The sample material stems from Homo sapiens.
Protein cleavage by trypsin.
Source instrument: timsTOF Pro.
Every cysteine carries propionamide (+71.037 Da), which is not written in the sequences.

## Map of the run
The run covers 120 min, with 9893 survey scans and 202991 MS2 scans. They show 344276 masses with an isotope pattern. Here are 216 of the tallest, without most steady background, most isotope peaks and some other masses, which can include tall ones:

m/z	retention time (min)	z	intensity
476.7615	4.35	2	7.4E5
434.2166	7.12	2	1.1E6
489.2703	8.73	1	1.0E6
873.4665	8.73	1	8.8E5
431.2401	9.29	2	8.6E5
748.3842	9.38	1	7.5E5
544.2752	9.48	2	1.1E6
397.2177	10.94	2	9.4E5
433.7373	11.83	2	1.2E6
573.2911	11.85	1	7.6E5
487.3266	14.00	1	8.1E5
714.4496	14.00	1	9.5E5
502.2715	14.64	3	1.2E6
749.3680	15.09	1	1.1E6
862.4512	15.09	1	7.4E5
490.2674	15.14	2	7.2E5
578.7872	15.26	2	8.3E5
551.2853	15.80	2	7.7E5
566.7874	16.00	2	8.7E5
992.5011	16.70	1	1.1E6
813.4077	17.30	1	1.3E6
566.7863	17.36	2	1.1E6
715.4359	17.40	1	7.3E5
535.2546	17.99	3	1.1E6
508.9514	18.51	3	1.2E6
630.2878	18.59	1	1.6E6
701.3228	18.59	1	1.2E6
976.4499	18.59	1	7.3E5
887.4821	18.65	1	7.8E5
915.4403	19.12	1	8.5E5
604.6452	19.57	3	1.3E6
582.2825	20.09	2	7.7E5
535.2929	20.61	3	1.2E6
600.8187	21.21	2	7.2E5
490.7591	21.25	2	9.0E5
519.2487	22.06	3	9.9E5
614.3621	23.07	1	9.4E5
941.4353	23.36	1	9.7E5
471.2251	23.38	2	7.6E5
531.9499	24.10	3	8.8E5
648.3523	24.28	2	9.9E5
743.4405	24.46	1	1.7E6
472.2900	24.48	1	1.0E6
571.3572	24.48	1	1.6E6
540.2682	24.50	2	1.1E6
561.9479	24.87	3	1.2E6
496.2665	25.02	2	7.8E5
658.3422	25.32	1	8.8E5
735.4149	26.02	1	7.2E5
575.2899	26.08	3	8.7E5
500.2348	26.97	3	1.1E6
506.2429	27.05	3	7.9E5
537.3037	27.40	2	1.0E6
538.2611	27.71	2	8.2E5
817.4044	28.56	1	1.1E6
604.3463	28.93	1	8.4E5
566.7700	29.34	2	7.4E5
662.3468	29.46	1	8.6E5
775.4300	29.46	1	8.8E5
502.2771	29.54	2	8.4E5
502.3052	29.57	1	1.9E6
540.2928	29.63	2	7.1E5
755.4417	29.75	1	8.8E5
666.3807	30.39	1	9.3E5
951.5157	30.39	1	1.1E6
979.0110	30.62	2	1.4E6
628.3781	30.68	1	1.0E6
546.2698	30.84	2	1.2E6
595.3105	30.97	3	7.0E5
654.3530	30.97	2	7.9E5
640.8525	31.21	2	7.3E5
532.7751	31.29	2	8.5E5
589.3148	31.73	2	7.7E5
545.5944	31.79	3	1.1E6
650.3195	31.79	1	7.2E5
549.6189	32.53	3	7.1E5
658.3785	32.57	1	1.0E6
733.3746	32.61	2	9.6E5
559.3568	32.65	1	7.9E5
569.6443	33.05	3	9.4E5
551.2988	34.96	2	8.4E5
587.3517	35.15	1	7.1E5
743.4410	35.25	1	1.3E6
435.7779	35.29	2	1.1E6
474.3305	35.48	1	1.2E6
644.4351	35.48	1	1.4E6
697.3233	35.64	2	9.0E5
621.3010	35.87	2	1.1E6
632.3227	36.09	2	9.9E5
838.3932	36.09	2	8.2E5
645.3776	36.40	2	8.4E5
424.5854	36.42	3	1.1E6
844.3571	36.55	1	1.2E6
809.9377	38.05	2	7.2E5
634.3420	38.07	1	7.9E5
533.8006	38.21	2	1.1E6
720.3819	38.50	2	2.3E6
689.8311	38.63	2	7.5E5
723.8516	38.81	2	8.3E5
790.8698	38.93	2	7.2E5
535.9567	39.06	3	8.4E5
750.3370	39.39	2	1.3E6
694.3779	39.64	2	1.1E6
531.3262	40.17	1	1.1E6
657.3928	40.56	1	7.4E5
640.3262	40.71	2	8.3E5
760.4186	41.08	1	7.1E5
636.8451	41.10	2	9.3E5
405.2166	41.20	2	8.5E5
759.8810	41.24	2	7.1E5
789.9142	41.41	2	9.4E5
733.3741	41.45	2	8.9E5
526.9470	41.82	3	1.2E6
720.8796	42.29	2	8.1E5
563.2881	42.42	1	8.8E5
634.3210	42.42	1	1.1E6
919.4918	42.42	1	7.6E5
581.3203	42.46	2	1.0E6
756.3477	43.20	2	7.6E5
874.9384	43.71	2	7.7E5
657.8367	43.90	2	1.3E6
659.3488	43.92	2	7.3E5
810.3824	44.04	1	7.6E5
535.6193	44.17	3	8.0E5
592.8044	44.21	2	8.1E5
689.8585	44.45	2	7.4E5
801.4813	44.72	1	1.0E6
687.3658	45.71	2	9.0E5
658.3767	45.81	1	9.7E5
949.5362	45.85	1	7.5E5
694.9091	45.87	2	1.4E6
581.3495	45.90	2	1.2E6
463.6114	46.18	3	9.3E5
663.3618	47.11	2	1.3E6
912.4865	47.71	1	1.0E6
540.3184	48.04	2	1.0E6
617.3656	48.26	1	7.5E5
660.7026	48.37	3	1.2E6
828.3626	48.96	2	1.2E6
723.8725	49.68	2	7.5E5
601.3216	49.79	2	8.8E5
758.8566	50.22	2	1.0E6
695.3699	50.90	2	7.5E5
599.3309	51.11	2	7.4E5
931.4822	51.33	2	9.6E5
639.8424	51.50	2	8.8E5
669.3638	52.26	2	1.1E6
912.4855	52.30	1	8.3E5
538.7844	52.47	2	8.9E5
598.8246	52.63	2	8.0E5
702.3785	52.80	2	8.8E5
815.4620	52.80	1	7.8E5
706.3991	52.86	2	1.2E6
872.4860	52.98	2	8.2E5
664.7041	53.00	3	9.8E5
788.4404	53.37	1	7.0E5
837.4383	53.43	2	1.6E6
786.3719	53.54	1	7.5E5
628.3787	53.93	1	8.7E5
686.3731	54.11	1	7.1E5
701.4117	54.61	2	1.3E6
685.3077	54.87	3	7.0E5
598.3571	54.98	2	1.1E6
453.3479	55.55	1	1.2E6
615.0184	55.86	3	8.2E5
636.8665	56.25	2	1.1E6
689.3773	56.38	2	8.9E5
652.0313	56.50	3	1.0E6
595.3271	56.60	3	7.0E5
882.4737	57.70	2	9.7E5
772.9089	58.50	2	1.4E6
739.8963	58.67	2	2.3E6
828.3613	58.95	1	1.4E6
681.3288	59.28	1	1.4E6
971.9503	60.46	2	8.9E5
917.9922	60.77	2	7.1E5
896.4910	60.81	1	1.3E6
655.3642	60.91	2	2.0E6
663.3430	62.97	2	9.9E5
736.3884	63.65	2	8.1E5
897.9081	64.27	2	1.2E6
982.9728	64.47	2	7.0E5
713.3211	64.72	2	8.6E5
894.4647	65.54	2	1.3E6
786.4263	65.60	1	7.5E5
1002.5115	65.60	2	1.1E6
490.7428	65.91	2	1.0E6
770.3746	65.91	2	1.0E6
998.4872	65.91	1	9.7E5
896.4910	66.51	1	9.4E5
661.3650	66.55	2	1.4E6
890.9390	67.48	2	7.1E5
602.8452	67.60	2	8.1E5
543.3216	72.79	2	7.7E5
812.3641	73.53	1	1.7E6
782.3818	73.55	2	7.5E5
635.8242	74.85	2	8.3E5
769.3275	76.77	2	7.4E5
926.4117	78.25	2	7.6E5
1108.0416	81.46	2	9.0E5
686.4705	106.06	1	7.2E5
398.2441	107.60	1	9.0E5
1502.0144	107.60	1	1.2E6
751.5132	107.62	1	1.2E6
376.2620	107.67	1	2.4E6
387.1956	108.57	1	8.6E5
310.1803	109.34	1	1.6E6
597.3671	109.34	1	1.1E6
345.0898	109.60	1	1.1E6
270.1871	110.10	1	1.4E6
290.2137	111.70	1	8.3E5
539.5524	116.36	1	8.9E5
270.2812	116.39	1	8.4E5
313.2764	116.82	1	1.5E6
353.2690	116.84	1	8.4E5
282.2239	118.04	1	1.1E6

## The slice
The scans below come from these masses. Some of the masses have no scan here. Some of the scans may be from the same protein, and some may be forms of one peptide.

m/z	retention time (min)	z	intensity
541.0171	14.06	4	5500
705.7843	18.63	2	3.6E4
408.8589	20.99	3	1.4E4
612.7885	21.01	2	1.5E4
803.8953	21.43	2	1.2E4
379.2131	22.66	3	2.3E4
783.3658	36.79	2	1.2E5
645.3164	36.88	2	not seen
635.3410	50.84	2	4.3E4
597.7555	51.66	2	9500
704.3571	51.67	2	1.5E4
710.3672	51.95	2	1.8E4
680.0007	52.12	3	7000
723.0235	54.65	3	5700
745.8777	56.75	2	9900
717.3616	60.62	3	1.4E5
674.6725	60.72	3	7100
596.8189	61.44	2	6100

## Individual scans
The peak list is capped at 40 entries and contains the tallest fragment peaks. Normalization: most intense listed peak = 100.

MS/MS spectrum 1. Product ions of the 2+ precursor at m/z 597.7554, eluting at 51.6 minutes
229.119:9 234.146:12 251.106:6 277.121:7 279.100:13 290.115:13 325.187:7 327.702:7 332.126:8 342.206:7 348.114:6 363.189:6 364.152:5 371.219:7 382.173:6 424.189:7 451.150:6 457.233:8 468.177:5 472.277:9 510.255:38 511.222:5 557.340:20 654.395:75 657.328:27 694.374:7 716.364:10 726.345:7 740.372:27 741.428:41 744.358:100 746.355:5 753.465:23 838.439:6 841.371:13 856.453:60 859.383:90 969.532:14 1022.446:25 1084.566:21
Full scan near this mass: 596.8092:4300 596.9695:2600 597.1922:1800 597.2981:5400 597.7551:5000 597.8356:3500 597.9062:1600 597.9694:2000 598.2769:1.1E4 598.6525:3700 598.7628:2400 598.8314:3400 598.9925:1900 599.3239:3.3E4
Explained peaks: y2 +SK at 234.146, y3 +E at 363.189, y4 +F at 510.255, y5 +F at 657.328, y6 +S at 744.358, y7 +D at 859.383, y8 +Y at 1022.446, b4 at 451.150, y6-H2O at 726.345, y7-H2O at 841.371, int DY-CO at 251.106, int FE at 277.121, int DY at 279.100, int FES at 364.152, int FFE at 424.189, int SFFE at 511.222
Rank 1: GDYDSFFESK
How sure: 99%
Protein: SH3 domain-binding glutamic acid-rich-like protein 2 (SH3BGRL2, Q9UJC5)

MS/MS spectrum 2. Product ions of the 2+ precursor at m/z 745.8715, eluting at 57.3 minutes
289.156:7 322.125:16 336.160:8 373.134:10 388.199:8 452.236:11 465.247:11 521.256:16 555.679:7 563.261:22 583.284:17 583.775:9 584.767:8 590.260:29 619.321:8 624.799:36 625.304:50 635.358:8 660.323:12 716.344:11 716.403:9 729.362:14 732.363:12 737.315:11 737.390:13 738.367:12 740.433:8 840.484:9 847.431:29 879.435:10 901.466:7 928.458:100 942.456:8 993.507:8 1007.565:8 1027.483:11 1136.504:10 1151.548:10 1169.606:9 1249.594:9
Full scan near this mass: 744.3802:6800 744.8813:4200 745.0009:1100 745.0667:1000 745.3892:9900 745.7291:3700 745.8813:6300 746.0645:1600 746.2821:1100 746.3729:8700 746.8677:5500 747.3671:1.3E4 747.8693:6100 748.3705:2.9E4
Explained peaks: y5 at 590.260, y8 +PQL at 928.458, y10 +IQ at 1169.606, b2 +FC at 322.125, b4 +IQ at 563.261, b5 +P at 660.323, b7 +QL at 901.466
Rank 1: FCIQPQLPDGCK
How sure: 90%
Protein: Receptor-type tyrosine-protein phosphatase epsilon (PTPRE, P23469)

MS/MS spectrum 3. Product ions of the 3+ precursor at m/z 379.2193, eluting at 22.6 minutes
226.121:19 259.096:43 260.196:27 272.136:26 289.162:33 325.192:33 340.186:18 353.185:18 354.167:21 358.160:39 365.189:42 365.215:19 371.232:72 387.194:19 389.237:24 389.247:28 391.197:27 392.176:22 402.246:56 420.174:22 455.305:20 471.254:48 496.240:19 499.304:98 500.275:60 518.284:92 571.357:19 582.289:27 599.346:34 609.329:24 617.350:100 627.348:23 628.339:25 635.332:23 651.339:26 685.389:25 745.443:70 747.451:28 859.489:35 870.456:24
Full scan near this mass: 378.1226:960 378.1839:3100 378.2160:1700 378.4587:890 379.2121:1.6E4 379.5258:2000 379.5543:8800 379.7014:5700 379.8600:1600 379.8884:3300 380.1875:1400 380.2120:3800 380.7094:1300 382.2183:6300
Explained peaks: y2 +LK at 260.196, y3 +E at 389.237, y4 +E at 518.284, y5 +V at 617.350, y6 +K at 745.443, y7 +N at 859.489, b3 +YIN at 391.197, y3-H2O at 371.232, y4-H2O at 500.275, y5-H2O at 599.346, int VEE at 358.160, int NKVE at 471.254
Rank 1: YINKVEELK
How sure: 99%
Protein: Acyl-CoA-binding protein (DBI, P07108)

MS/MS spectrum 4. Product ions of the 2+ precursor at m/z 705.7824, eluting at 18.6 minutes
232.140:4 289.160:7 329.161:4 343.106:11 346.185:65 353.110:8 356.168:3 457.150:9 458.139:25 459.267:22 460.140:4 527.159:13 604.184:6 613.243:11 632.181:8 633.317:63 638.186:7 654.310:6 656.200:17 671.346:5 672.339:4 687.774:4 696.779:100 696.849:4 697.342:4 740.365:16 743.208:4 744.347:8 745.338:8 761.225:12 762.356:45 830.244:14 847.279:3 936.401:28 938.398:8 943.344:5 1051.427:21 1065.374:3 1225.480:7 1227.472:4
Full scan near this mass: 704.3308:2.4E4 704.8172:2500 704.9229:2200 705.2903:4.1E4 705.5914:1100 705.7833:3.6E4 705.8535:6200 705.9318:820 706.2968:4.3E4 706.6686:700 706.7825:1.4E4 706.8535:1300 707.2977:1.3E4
Explained peaks: y2 +GR at 232.140, y3 +G at 289.160, y4 +G at 346.185, y5 +L at 459.267, y6 +C at 633.317, y7 +E at 762.356, y8 +C at 936.401, y9 +D at 1051.427, y10 +C at 1225.480, y10++ at 613.243, b8 at 1065.374, y4-NH3 at 329.161, y7-H2O at 744.347, y7-NH3 at 745.338, b3-NH3 at 343.106, b4-H2O at 457.150, b4-NH3 at 458.139, b5-NH3 at 632.181, b6-NH3 at 761.225, p-H2O++ at 696.779
Rank 1: QGCDCECLGGGR
How sure: 99%
Protein: 14 kDa phosphohistidine phosphatase (PHPT1, Q9NRX4)

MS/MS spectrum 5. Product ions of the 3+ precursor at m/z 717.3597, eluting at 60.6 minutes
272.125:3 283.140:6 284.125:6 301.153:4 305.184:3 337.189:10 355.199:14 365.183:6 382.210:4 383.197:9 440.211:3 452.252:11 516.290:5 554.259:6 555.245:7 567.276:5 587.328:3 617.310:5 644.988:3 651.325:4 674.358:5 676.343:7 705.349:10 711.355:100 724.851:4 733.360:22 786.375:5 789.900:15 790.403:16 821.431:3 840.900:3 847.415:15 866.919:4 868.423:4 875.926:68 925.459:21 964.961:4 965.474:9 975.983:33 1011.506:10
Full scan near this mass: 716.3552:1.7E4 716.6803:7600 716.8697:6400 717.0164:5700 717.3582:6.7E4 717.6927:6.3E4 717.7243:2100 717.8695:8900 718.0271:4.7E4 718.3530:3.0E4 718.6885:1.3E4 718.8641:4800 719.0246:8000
Explained peaks: y3 +TGK at 305.184, y4 +F at 452.252, y5 +D at 567.276, y8 +GML at 868.423, y9 +P at 965.474, y12++ +TER at 676.343, y13++ +N at 733.360, y14++ +I at 789.900, y15++ +D at 847.415, y16++ +G at 875.926, y17++ +V at 925.459, y18++ +T at 975.983, y19++ +A at 1011.506, b3 +QAT at 301.153, y11-NH3++ at 617.310, y13-NH3++ at 724.851, y16-H2O++ at 866.919, b3-H2O at 283.140, b3-NH3 at 284.125, b4-H2O at 382.210, b4-NH3 at 383.197, b5-NH3 at 440.211, b6-H2O at 554.259, b6-NH3 at 555.245, b16-H2O++ at 840.900, b18-H2O++ at 964.961, p-H2O+++ at 711.355, int VGD at 272.125, y14++ M+1 at 790.403
Rank 1: QATVGDINTERPGMLDFTGK
How sure: 99%
Protein: Acyl-CoA-binding protein (DBI, P07108)
Another precursor seems to contribute: LTGFHETSNINDFSAGVANR, 3+, precursor 717.35. Ions: y5 at 516.290, y6 at 587.328, y7 at 674.358, b7 at 786.375, y8 at 821.431

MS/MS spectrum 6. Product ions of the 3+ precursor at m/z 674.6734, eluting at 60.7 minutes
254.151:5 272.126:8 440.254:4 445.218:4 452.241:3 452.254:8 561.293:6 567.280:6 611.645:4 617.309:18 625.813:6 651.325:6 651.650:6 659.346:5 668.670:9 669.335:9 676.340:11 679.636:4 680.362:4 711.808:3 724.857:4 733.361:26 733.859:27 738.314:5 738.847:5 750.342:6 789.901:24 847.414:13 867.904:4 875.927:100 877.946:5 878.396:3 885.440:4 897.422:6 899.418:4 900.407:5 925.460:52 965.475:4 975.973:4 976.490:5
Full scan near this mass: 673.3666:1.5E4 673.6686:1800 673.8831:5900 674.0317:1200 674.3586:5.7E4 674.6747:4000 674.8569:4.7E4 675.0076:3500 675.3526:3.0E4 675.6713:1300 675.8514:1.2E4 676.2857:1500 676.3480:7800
Relative to scan 5, this peptide measures about 128.06 Da lighter. Shared peaks include scan 5's y5, y9, y12++, y13++, y14++, y15++, y16++ and y17++.
Explained peaks: y4 at 452.254, y5 +D at 567.280, y6 +L at 680.362, y9 +PGM at 965.475, y10++ +R at 561.293, y11++ +E at 625.813, y12++ +T at 676.340, y13++ +N at 733.361, y14++ +I at 789.901, y15++ +D at 847.414, y16++ +G at 875.927, y17++ +V at 925.460, y17+++ at 617.309, b3-H2O at 254.151, p-H2O+++ at 668.670, int VGD at 272.126, y13++ M+1 at 733.859
Rank 1: ATVGDINTERPGMLDFTGK
How sure: 99%
Protein: Acyl-CoA-binding protein (DBI, P07108)

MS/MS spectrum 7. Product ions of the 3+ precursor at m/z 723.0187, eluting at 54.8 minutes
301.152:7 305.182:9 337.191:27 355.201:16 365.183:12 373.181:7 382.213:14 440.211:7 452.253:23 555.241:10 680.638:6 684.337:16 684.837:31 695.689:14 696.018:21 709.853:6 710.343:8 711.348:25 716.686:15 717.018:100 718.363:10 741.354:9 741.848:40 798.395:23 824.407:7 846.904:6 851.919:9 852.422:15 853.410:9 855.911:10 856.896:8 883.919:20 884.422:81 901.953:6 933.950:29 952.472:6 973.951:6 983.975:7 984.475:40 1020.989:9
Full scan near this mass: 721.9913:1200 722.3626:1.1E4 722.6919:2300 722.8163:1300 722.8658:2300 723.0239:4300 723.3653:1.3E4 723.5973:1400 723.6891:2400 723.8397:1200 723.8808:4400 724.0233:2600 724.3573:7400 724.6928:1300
Explained peaks: y3 +TGK at 305.182, y4 +F at 452.253, y8 at 884.422, y12++ at 684.337, y13++ +N[+0.9840] at 741.848, y14++ +I at 798.395, y15++ +D at 855.911, y17++ +VG at 933.950, y18++ +T at 984.475, b3 +QAT at 301.152, y13-CH4SO++ at 709.853, y15-H2O++ at 846.904, y17-CH4SO++ at 901.953, y18-CH4SO++ at 952.472, b4-H2O at 382.213, b5-NH3 at 440.211, b6-NH3 at 555.241, b18-NH3++ at 973.951, p-H2O+++ at 717.018
Rank 1: QATVGDIN[+0.9840]TERPGM[+15.9949]LDFTGK
How sure: 30%
Protein: Acyl-CoA-binding protein (DBI, P07108), if the peptide is right

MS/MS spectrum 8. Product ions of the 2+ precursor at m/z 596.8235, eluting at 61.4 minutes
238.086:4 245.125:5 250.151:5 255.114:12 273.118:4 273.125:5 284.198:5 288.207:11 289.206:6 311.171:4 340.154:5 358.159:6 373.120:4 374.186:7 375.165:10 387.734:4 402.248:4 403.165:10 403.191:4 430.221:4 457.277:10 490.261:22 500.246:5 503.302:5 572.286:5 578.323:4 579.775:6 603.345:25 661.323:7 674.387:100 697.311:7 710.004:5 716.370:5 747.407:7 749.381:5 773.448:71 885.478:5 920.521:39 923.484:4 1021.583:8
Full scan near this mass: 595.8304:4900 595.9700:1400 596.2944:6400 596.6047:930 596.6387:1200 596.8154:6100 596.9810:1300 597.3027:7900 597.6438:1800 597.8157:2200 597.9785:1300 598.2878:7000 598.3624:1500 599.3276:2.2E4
Explained peaks: y2 +LR at 288.207, y4 +SD at 490.261, y5 +L at 603.345, y6 +A at 674.387, y7 +V at 773.448, y8 +F at 920.521, y9 +T at 1021.583, b3 +GNT at 273.118, b4-NH3 at 403.165, b6-H2O at 572.286, a3 at 245.125, int VAL at 284.198
Rank 1: GNTFVALSDLR
How sure: 99%
Protein: Large proline-rich protein BAG6 (BAG6, P46379)

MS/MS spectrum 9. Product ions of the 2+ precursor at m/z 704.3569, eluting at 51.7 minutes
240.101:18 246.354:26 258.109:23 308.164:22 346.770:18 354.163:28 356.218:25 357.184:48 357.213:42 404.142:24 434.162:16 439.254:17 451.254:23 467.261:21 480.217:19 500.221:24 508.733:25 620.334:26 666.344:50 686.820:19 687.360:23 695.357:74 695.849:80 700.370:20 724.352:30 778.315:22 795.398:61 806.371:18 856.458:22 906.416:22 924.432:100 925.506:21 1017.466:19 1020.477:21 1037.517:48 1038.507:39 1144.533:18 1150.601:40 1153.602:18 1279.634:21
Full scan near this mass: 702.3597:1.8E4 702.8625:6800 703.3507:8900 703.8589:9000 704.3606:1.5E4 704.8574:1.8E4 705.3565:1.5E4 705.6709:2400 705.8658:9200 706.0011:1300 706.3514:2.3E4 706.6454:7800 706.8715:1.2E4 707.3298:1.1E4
Explained peaks: y5 at 666.344, y6 +E at 795.398, y7 +E at 924.432, y8 +L at 1037.517, y9 +L at 1150.601, y10 +E at 1279.634, b2 +QE at 258.109, y3-NH3 at 357.213, y7-H2O at 906.416, y8-NH3 at 1020.477, b2-H2O at 240.101, b3-NH3 at 354.163, b6-H2O at 724.352, b9-H2O at 1144.533, p-H2O++ at 695.357, p-NH3++ at 695.849, int ELL at 356.218
Rank 1: QELLEEYEQVK
How sure: 99%
Protein: Katanin p60 ATPase-containing subunit A-like 1 (KATNAL1, Q9BW62)

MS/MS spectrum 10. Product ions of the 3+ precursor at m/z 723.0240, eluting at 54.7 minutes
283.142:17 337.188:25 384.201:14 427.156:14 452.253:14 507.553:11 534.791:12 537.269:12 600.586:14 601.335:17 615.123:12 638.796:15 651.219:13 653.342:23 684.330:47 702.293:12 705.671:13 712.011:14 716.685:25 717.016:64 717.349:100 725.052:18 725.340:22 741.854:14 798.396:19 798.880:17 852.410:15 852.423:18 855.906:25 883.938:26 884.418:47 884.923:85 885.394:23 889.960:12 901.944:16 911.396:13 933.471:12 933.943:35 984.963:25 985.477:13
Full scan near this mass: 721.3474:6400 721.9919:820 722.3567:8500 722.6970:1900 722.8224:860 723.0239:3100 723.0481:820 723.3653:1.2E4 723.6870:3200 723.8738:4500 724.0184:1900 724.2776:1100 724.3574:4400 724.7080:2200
Compared with scan 5, this peptide measures about 16.99 Da heavier. Shared peaks include that scan's y4. Shifted by that mass, divided by the ion's charge: scan 5's y13++ to 741.854, y14++ to 798.396, y15++ to 855.906, y16++ to 884.418, y17++ to 933.943.
Explained peaks: y4 at 452.253, y12++ at 684.330, y13++ +N[+0.9840] at 741.854, y14++ +I at 798.396, y15++ +D at 855.906, y16++ +G at 884.418, y17++ +V at 933.943, b3-H2O at 283.142, p-H2O+++ at 717.016, p-NH3+++ at 717.349, y16++ M+1 at 884.923
Rank 1: QATVGDIN[+0.9840]TERP[+15.9949]GMLDFTGK
How sure: 85%
Protein: Acyl-CoA-binding protein (DBI, P07108)

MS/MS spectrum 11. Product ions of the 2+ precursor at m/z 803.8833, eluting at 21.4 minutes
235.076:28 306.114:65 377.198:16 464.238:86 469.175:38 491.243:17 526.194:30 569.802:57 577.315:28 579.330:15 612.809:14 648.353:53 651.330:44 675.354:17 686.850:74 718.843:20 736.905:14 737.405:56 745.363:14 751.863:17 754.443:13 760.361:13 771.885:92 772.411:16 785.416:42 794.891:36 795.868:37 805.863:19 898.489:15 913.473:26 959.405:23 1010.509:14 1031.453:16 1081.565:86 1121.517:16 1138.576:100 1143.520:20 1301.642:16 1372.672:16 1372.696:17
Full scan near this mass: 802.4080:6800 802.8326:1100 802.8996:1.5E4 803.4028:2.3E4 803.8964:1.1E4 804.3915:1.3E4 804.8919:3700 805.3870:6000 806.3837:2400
Explained peaks: y3 +TEK at 377.198, y4 +S at 464.238, y5 +I at 577.315, y6 +A at 648.353, y7 +H at 785.416, y8 +Q at 913.473, y10 +PA at 1081.565, y11 +G at 1138.576, y11++ at 569.802, y12 +Y at 1301.642, y12++ at 651.330, y13 +A at 1372.696, y13++ at 686.850, y14++ +M[+15.9949] at 760.361, b2 +SM[+15.9949] at 235.076, b3 +A at 306.114, b4 +Y at 469.175, b5 +G at 526.194, b9 at 959.405, b11 +AI at 1143.520, y14-NH3++ at 751.863, p-CH4SO++ at 771.885
Rank 1: SM[+15.9949]AYGPAQHAISTEK
How sure: 99%
Protein: 14 kDa phosphohistidine phosphatase (PHPT1, Q9NRX4)

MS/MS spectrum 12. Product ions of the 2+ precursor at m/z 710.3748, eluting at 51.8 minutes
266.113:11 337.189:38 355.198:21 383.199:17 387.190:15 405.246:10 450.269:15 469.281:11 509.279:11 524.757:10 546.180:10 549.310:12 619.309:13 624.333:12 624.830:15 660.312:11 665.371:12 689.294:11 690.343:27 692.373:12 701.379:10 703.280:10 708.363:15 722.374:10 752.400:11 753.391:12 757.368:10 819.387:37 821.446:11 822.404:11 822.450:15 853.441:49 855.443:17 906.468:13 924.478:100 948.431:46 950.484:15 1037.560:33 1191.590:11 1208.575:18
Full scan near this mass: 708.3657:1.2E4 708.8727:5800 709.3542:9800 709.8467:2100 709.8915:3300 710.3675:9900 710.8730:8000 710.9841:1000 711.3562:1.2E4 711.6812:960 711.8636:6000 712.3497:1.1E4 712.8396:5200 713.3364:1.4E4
Explained peaks: y4 at 450.269, y7 +SGA at 665.371, y8 +S at 752.400, y9 +T at 853.441, y10 +A at 924.478, y11 +L at 1037.560, b4 at 383.199, y10-H2O at 906.468, b3-H2O at 266.113, b6-H2O at 549.310, a4 at 355.198, p-H2O++ at 701.379
Rank 1: EGPVLATSSGAGVFK
How sure: 90%
Protein: Serine/threonine-protein kinase WNK1 (WNK1, Q9H4A3)
Another precursor seems to contribute: IVFLEEASQQEK, 2+, precursor 710.88. Ions: y5 at 619.309, y6 at 690.343, y7 at 819.387, y8 at 948.431, y10 at 1208.575

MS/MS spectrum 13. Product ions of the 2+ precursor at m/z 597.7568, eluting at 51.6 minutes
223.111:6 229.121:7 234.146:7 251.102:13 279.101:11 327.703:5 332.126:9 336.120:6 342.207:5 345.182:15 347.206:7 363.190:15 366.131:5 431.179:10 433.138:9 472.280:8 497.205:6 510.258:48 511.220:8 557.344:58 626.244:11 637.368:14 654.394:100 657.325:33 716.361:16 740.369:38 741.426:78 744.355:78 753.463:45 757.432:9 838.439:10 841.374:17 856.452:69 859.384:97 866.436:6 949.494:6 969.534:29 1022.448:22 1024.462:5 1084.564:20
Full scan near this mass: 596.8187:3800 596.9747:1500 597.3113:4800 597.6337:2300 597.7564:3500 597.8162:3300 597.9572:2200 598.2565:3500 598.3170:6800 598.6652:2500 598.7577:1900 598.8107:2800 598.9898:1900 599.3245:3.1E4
The same precursor as scan 1 and at about the same time. The peaks in common include that scan's y2, y3, y4, y5, y6, y7 and y8.
Explained peaks: y2 +SK at 234.146, y3 +E at 363.190, y4 +F at 510.258, y5 +F at 657.325, y6 +S at 744.355, y7 +D at 859.384, y8 +Y at 1022.448, b3 +GDY at 336.120, y3-H2O at 345.182, y7-H2O at 841.374, b4-H2O at 433.138, int YDS at 366.131, int DSFF at 497.205, int SFFE at 511.220
Rank 1: GDYDSFFESK
How sure: 99%
Protein: SH3 domain-binding glutamic acid-rich-like protein 2 (SH3BGRL2, Q9UJC5)

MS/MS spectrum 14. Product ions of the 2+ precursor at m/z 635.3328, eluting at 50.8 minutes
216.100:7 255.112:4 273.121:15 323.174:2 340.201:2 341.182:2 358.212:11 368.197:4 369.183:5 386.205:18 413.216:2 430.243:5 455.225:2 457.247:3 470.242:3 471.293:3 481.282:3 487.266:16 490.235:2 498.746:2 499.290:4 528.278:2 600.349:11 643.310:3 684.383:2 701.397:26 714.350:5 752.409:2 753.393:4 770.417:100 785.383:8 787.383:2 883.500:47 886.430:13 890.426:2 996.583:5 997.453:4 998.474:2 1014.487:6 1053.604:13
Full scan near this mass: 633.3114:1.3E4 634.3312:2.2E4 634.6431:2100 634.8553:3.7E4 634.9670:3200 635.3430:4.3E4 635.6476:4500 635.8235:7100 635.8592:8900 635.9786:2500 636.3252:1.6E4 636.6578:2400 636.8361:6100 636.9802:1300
Explained peaks: y3 +FYK at 457.247, y4 +A at 528.278, y5 +D at 643.310, y6 +A at 714.350, y7 +A at 785.383, y8 +T at 886.430, y9 +Q at 1014.487, y9-NH3 at 997.453, y9-H2O++ at 498.746
Rank 1: AALQTAADAFYK
How sure: 90%
Protein: Vacuolar protein sorting-associated protein 16 homolog (VPS16, Q9H269)

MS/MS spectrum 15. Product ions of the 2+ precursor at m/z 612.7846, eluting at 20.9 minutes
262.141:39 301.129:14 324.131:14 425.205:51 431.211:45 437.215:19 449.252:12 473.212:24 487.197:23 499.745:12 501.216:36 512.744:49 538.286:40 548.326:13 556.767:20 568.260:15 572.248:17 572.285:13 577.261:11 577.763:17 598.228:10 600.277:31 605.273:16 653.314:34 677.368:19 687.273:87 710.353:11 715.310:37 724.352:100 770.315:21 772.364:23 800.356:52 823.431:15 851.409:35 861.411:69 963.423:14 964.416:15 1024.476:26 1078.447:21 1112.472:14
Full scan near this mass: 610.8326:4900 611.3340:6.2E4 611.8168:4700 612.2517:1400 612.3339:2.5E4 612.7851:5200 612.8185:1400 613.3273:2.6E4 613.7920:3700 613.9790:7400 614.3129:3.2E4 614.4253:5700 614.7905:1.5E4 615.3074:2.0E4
Explained peaks: y2 +DK at 262.141, y3 +Y at 425.205, y4 +I at 538.286, y5 +D at 653.314, y6 +A at 724.352, y7 +H at 861.411, y7++ at 431.211, y8 +Y at 1024.476, y8++ at 512.744, y9++ +E at 577.261, b4 at 501.216, b5 +A at 572.248, b6 +D at 687.273, b7 +I at 800.356, b8 +Y at 963.423, b9 +D at 1078.447, y9-H2O++ at 568.260, b8-H2O++ at 473.212, a7 at 772.364, int YH at 301.129, int HAD at 324.131, int HADI at 437.215, int YHAD at 487.197
Rank 1: AEYHADIYDK
How sure: 99%
Protein: 14 kDa phosphohistidine phosphatase (PHPT1, Q9NRX4)

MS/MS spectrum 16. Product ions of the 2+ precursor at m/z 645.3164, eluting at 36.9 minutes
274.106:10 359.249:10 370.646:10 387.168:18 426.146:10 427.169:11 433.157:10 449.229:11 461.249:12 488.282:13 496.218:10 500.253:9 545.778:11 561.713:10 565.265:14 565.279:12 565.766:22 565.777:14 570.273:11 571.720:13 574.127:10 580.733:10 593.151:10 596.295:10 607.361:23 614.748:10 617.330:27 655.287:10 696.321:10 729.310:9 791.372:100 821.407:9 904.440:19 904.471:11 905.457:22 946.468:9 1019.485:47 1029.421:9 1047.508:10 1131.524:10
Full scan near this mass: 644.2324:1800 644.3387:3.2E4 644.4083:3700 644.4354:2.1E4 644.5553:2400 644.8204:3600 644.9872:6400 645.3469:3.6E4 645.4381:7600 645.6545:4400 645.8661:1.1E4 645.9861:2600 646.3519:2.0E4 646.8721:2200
Explained peaks: y4 at 488.282, y5 +E at 617.330, y6 +C at 791.372, y8 +DL at 1019.485, y9-H2O++ at 565.265, y9-NH3++ at 565.766, b6-H2O at 655.287
Rank 1: AAQDLCEEALR
How sure: 99%
Protein: Pre-mRNA-processing factor 6 (PRPF6, O94906)

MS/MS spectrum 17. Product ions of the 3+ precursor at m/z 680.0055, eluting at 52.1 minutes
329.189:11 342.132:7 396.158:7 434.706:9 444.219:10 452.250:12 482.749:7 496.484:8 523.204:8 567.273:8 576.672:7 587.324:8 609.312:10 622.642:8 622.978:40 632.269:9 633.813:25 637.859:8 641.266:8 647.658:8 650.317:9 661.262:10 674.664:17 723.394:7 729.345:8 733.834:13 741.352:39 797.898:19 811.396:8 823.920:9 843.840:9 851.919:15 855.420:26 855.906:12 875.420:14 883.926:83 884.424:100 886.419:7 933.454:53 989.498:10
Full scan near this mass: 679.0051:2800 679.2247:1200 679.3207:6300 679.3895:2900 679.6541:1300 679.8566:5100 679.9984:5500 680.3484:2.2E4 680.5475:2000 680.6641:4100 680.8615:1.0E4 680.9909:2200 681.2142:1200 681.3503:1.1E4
Compared with scan 6, the neutral mass is about 16.00 Da heavier. Recurring here: scan 6's y4 and y5. Shifted by that mass, divided by the ion's charge: that scan's y11++ to 633.813, y13++ to 741.352, y14++ to 797.898, y15++ to 855.420, y16++ to 883.926.
Explained peaks: y4 at 452.250, y5 +D at 567.273, y7 +ML at 811.396, y11++ at 633.813, y13++ +NT at 741.352, y14++ +I at 797.898, y15++ +D at 855.420, y16++ +G at 883.926, y17++ +V at 933.454, y17+++ at 622.642, y16-NH3++ at 875.420, y16++ M+1 at 884.424
Rank 1: ATVGDINTERP[+15.9949]GMLDFTGK
How sure: 90%
Runners-up: ATVGDINTERPGM[+15.9949]LDFTGK (confidence 10%)
The site of the modification is ambiguous.
Protein: Acyl-CoA-binding protein (DBI, P07108)

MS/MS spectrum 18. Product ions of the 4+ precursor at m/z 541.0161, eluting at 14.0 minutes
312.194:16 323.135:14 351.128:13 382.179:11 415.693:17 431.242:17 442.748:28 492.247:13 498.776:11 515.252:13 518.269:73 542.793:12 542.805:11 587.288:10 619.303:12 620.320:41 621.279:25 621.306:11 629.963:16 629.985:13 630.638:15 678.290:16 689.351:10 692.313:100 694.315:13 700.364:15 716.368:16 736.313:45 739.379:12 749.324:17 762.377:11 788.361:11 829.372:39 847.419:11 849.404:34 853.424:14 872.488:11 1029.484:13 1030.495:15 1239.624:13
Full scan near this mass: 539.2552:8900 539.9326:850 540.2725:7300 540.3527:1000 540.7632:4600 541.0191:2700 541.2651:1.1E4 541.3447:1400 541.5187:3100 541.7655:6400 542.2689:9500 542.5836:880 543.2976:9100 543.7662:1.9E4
Explained peaks: y5 at 431.242, y6 +S at 518.269, y7 +C at 692.313, y8 +H at 829.372, y10 +TV at 1029.484, y10++ at 515.252, y12 +PI at 1239.624, y12++ at 620.320, int PIT at 312.194, y10 M+1 at 1030.495
Rank 1: QQQQTGNHPITVHCSAGAGR
How sure: 90%
Protein: Receptor-type tyrosine-protein phosphatase epsilon (PTPRE, P23469)

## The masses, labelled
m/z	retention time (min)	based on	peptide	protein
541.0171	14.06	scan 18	QQQQTGNHPITVHCSAGAGR	PTPRE
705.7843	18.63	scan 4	QGCDCECLGGGR	PHPT1
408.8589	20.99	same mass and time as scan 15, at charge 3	AEYHADIYDK	PHPT1
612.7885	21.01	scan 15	AEYHADIYDK	PHPT1
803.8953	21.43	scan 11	SM[+15.9949]AYGPAQHAISTEK	PHPT1
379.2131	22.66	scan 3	YINKVEELK	DBI
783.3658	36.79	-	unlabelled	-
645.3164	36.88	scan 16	AAQDLCEEALR	PRPF6
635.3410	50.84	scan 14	AALQTAADAFYK	VPS16
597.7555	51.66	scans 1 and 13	GDYDSFFESK	SH3BGRL2
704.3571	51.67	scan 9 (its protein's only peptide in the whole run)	QELLEEYEQVK	KATNAL1 (rests on one peptide)
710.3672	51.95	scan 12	EGPVLATSSGAGVFK	WNK1
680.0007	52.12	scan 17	ATVGDINTERP[+15.9949]GMLDFTGK (site uncertain)	DBI
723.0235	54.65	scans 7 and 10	QATVGDIN[+0.9840]TERP[+15.9949]GMLDFTGK	DBI
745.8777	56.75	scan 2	FCIQPQLPDGCK	PTPRE
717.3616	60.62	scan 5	QATVGDINTERPGMLDFTGK	DBI
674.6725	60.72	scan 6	ATVGDINTERPGMLDFTGK	DBI
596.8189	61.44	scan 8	GNTFVALSDLR	BAG6

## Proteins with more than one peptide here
- Scans 2 and 18: 2 peptides of Receptor-type tyrosine-protein phosphatase epsilon (PTPRE, P23469). These scans cover residues 277-288 and 617-636 of its 700 residues.
- Scans 3, 5, 6, 10 and 17: 3 peptides of Acyl-CoA-binding protein (DBI, P07108). These scans cover residues 34-53 and 74-82 of its 87 residues. Scan 7 may belong here too.
- Scans 4, 11 and 15: 3 peptides of 14 kDa phosphohistidine phosphatase (PHPT1, Q9NRX4). These scans cover residues 50-59, 67-78 and 94-108 of its 125 residues.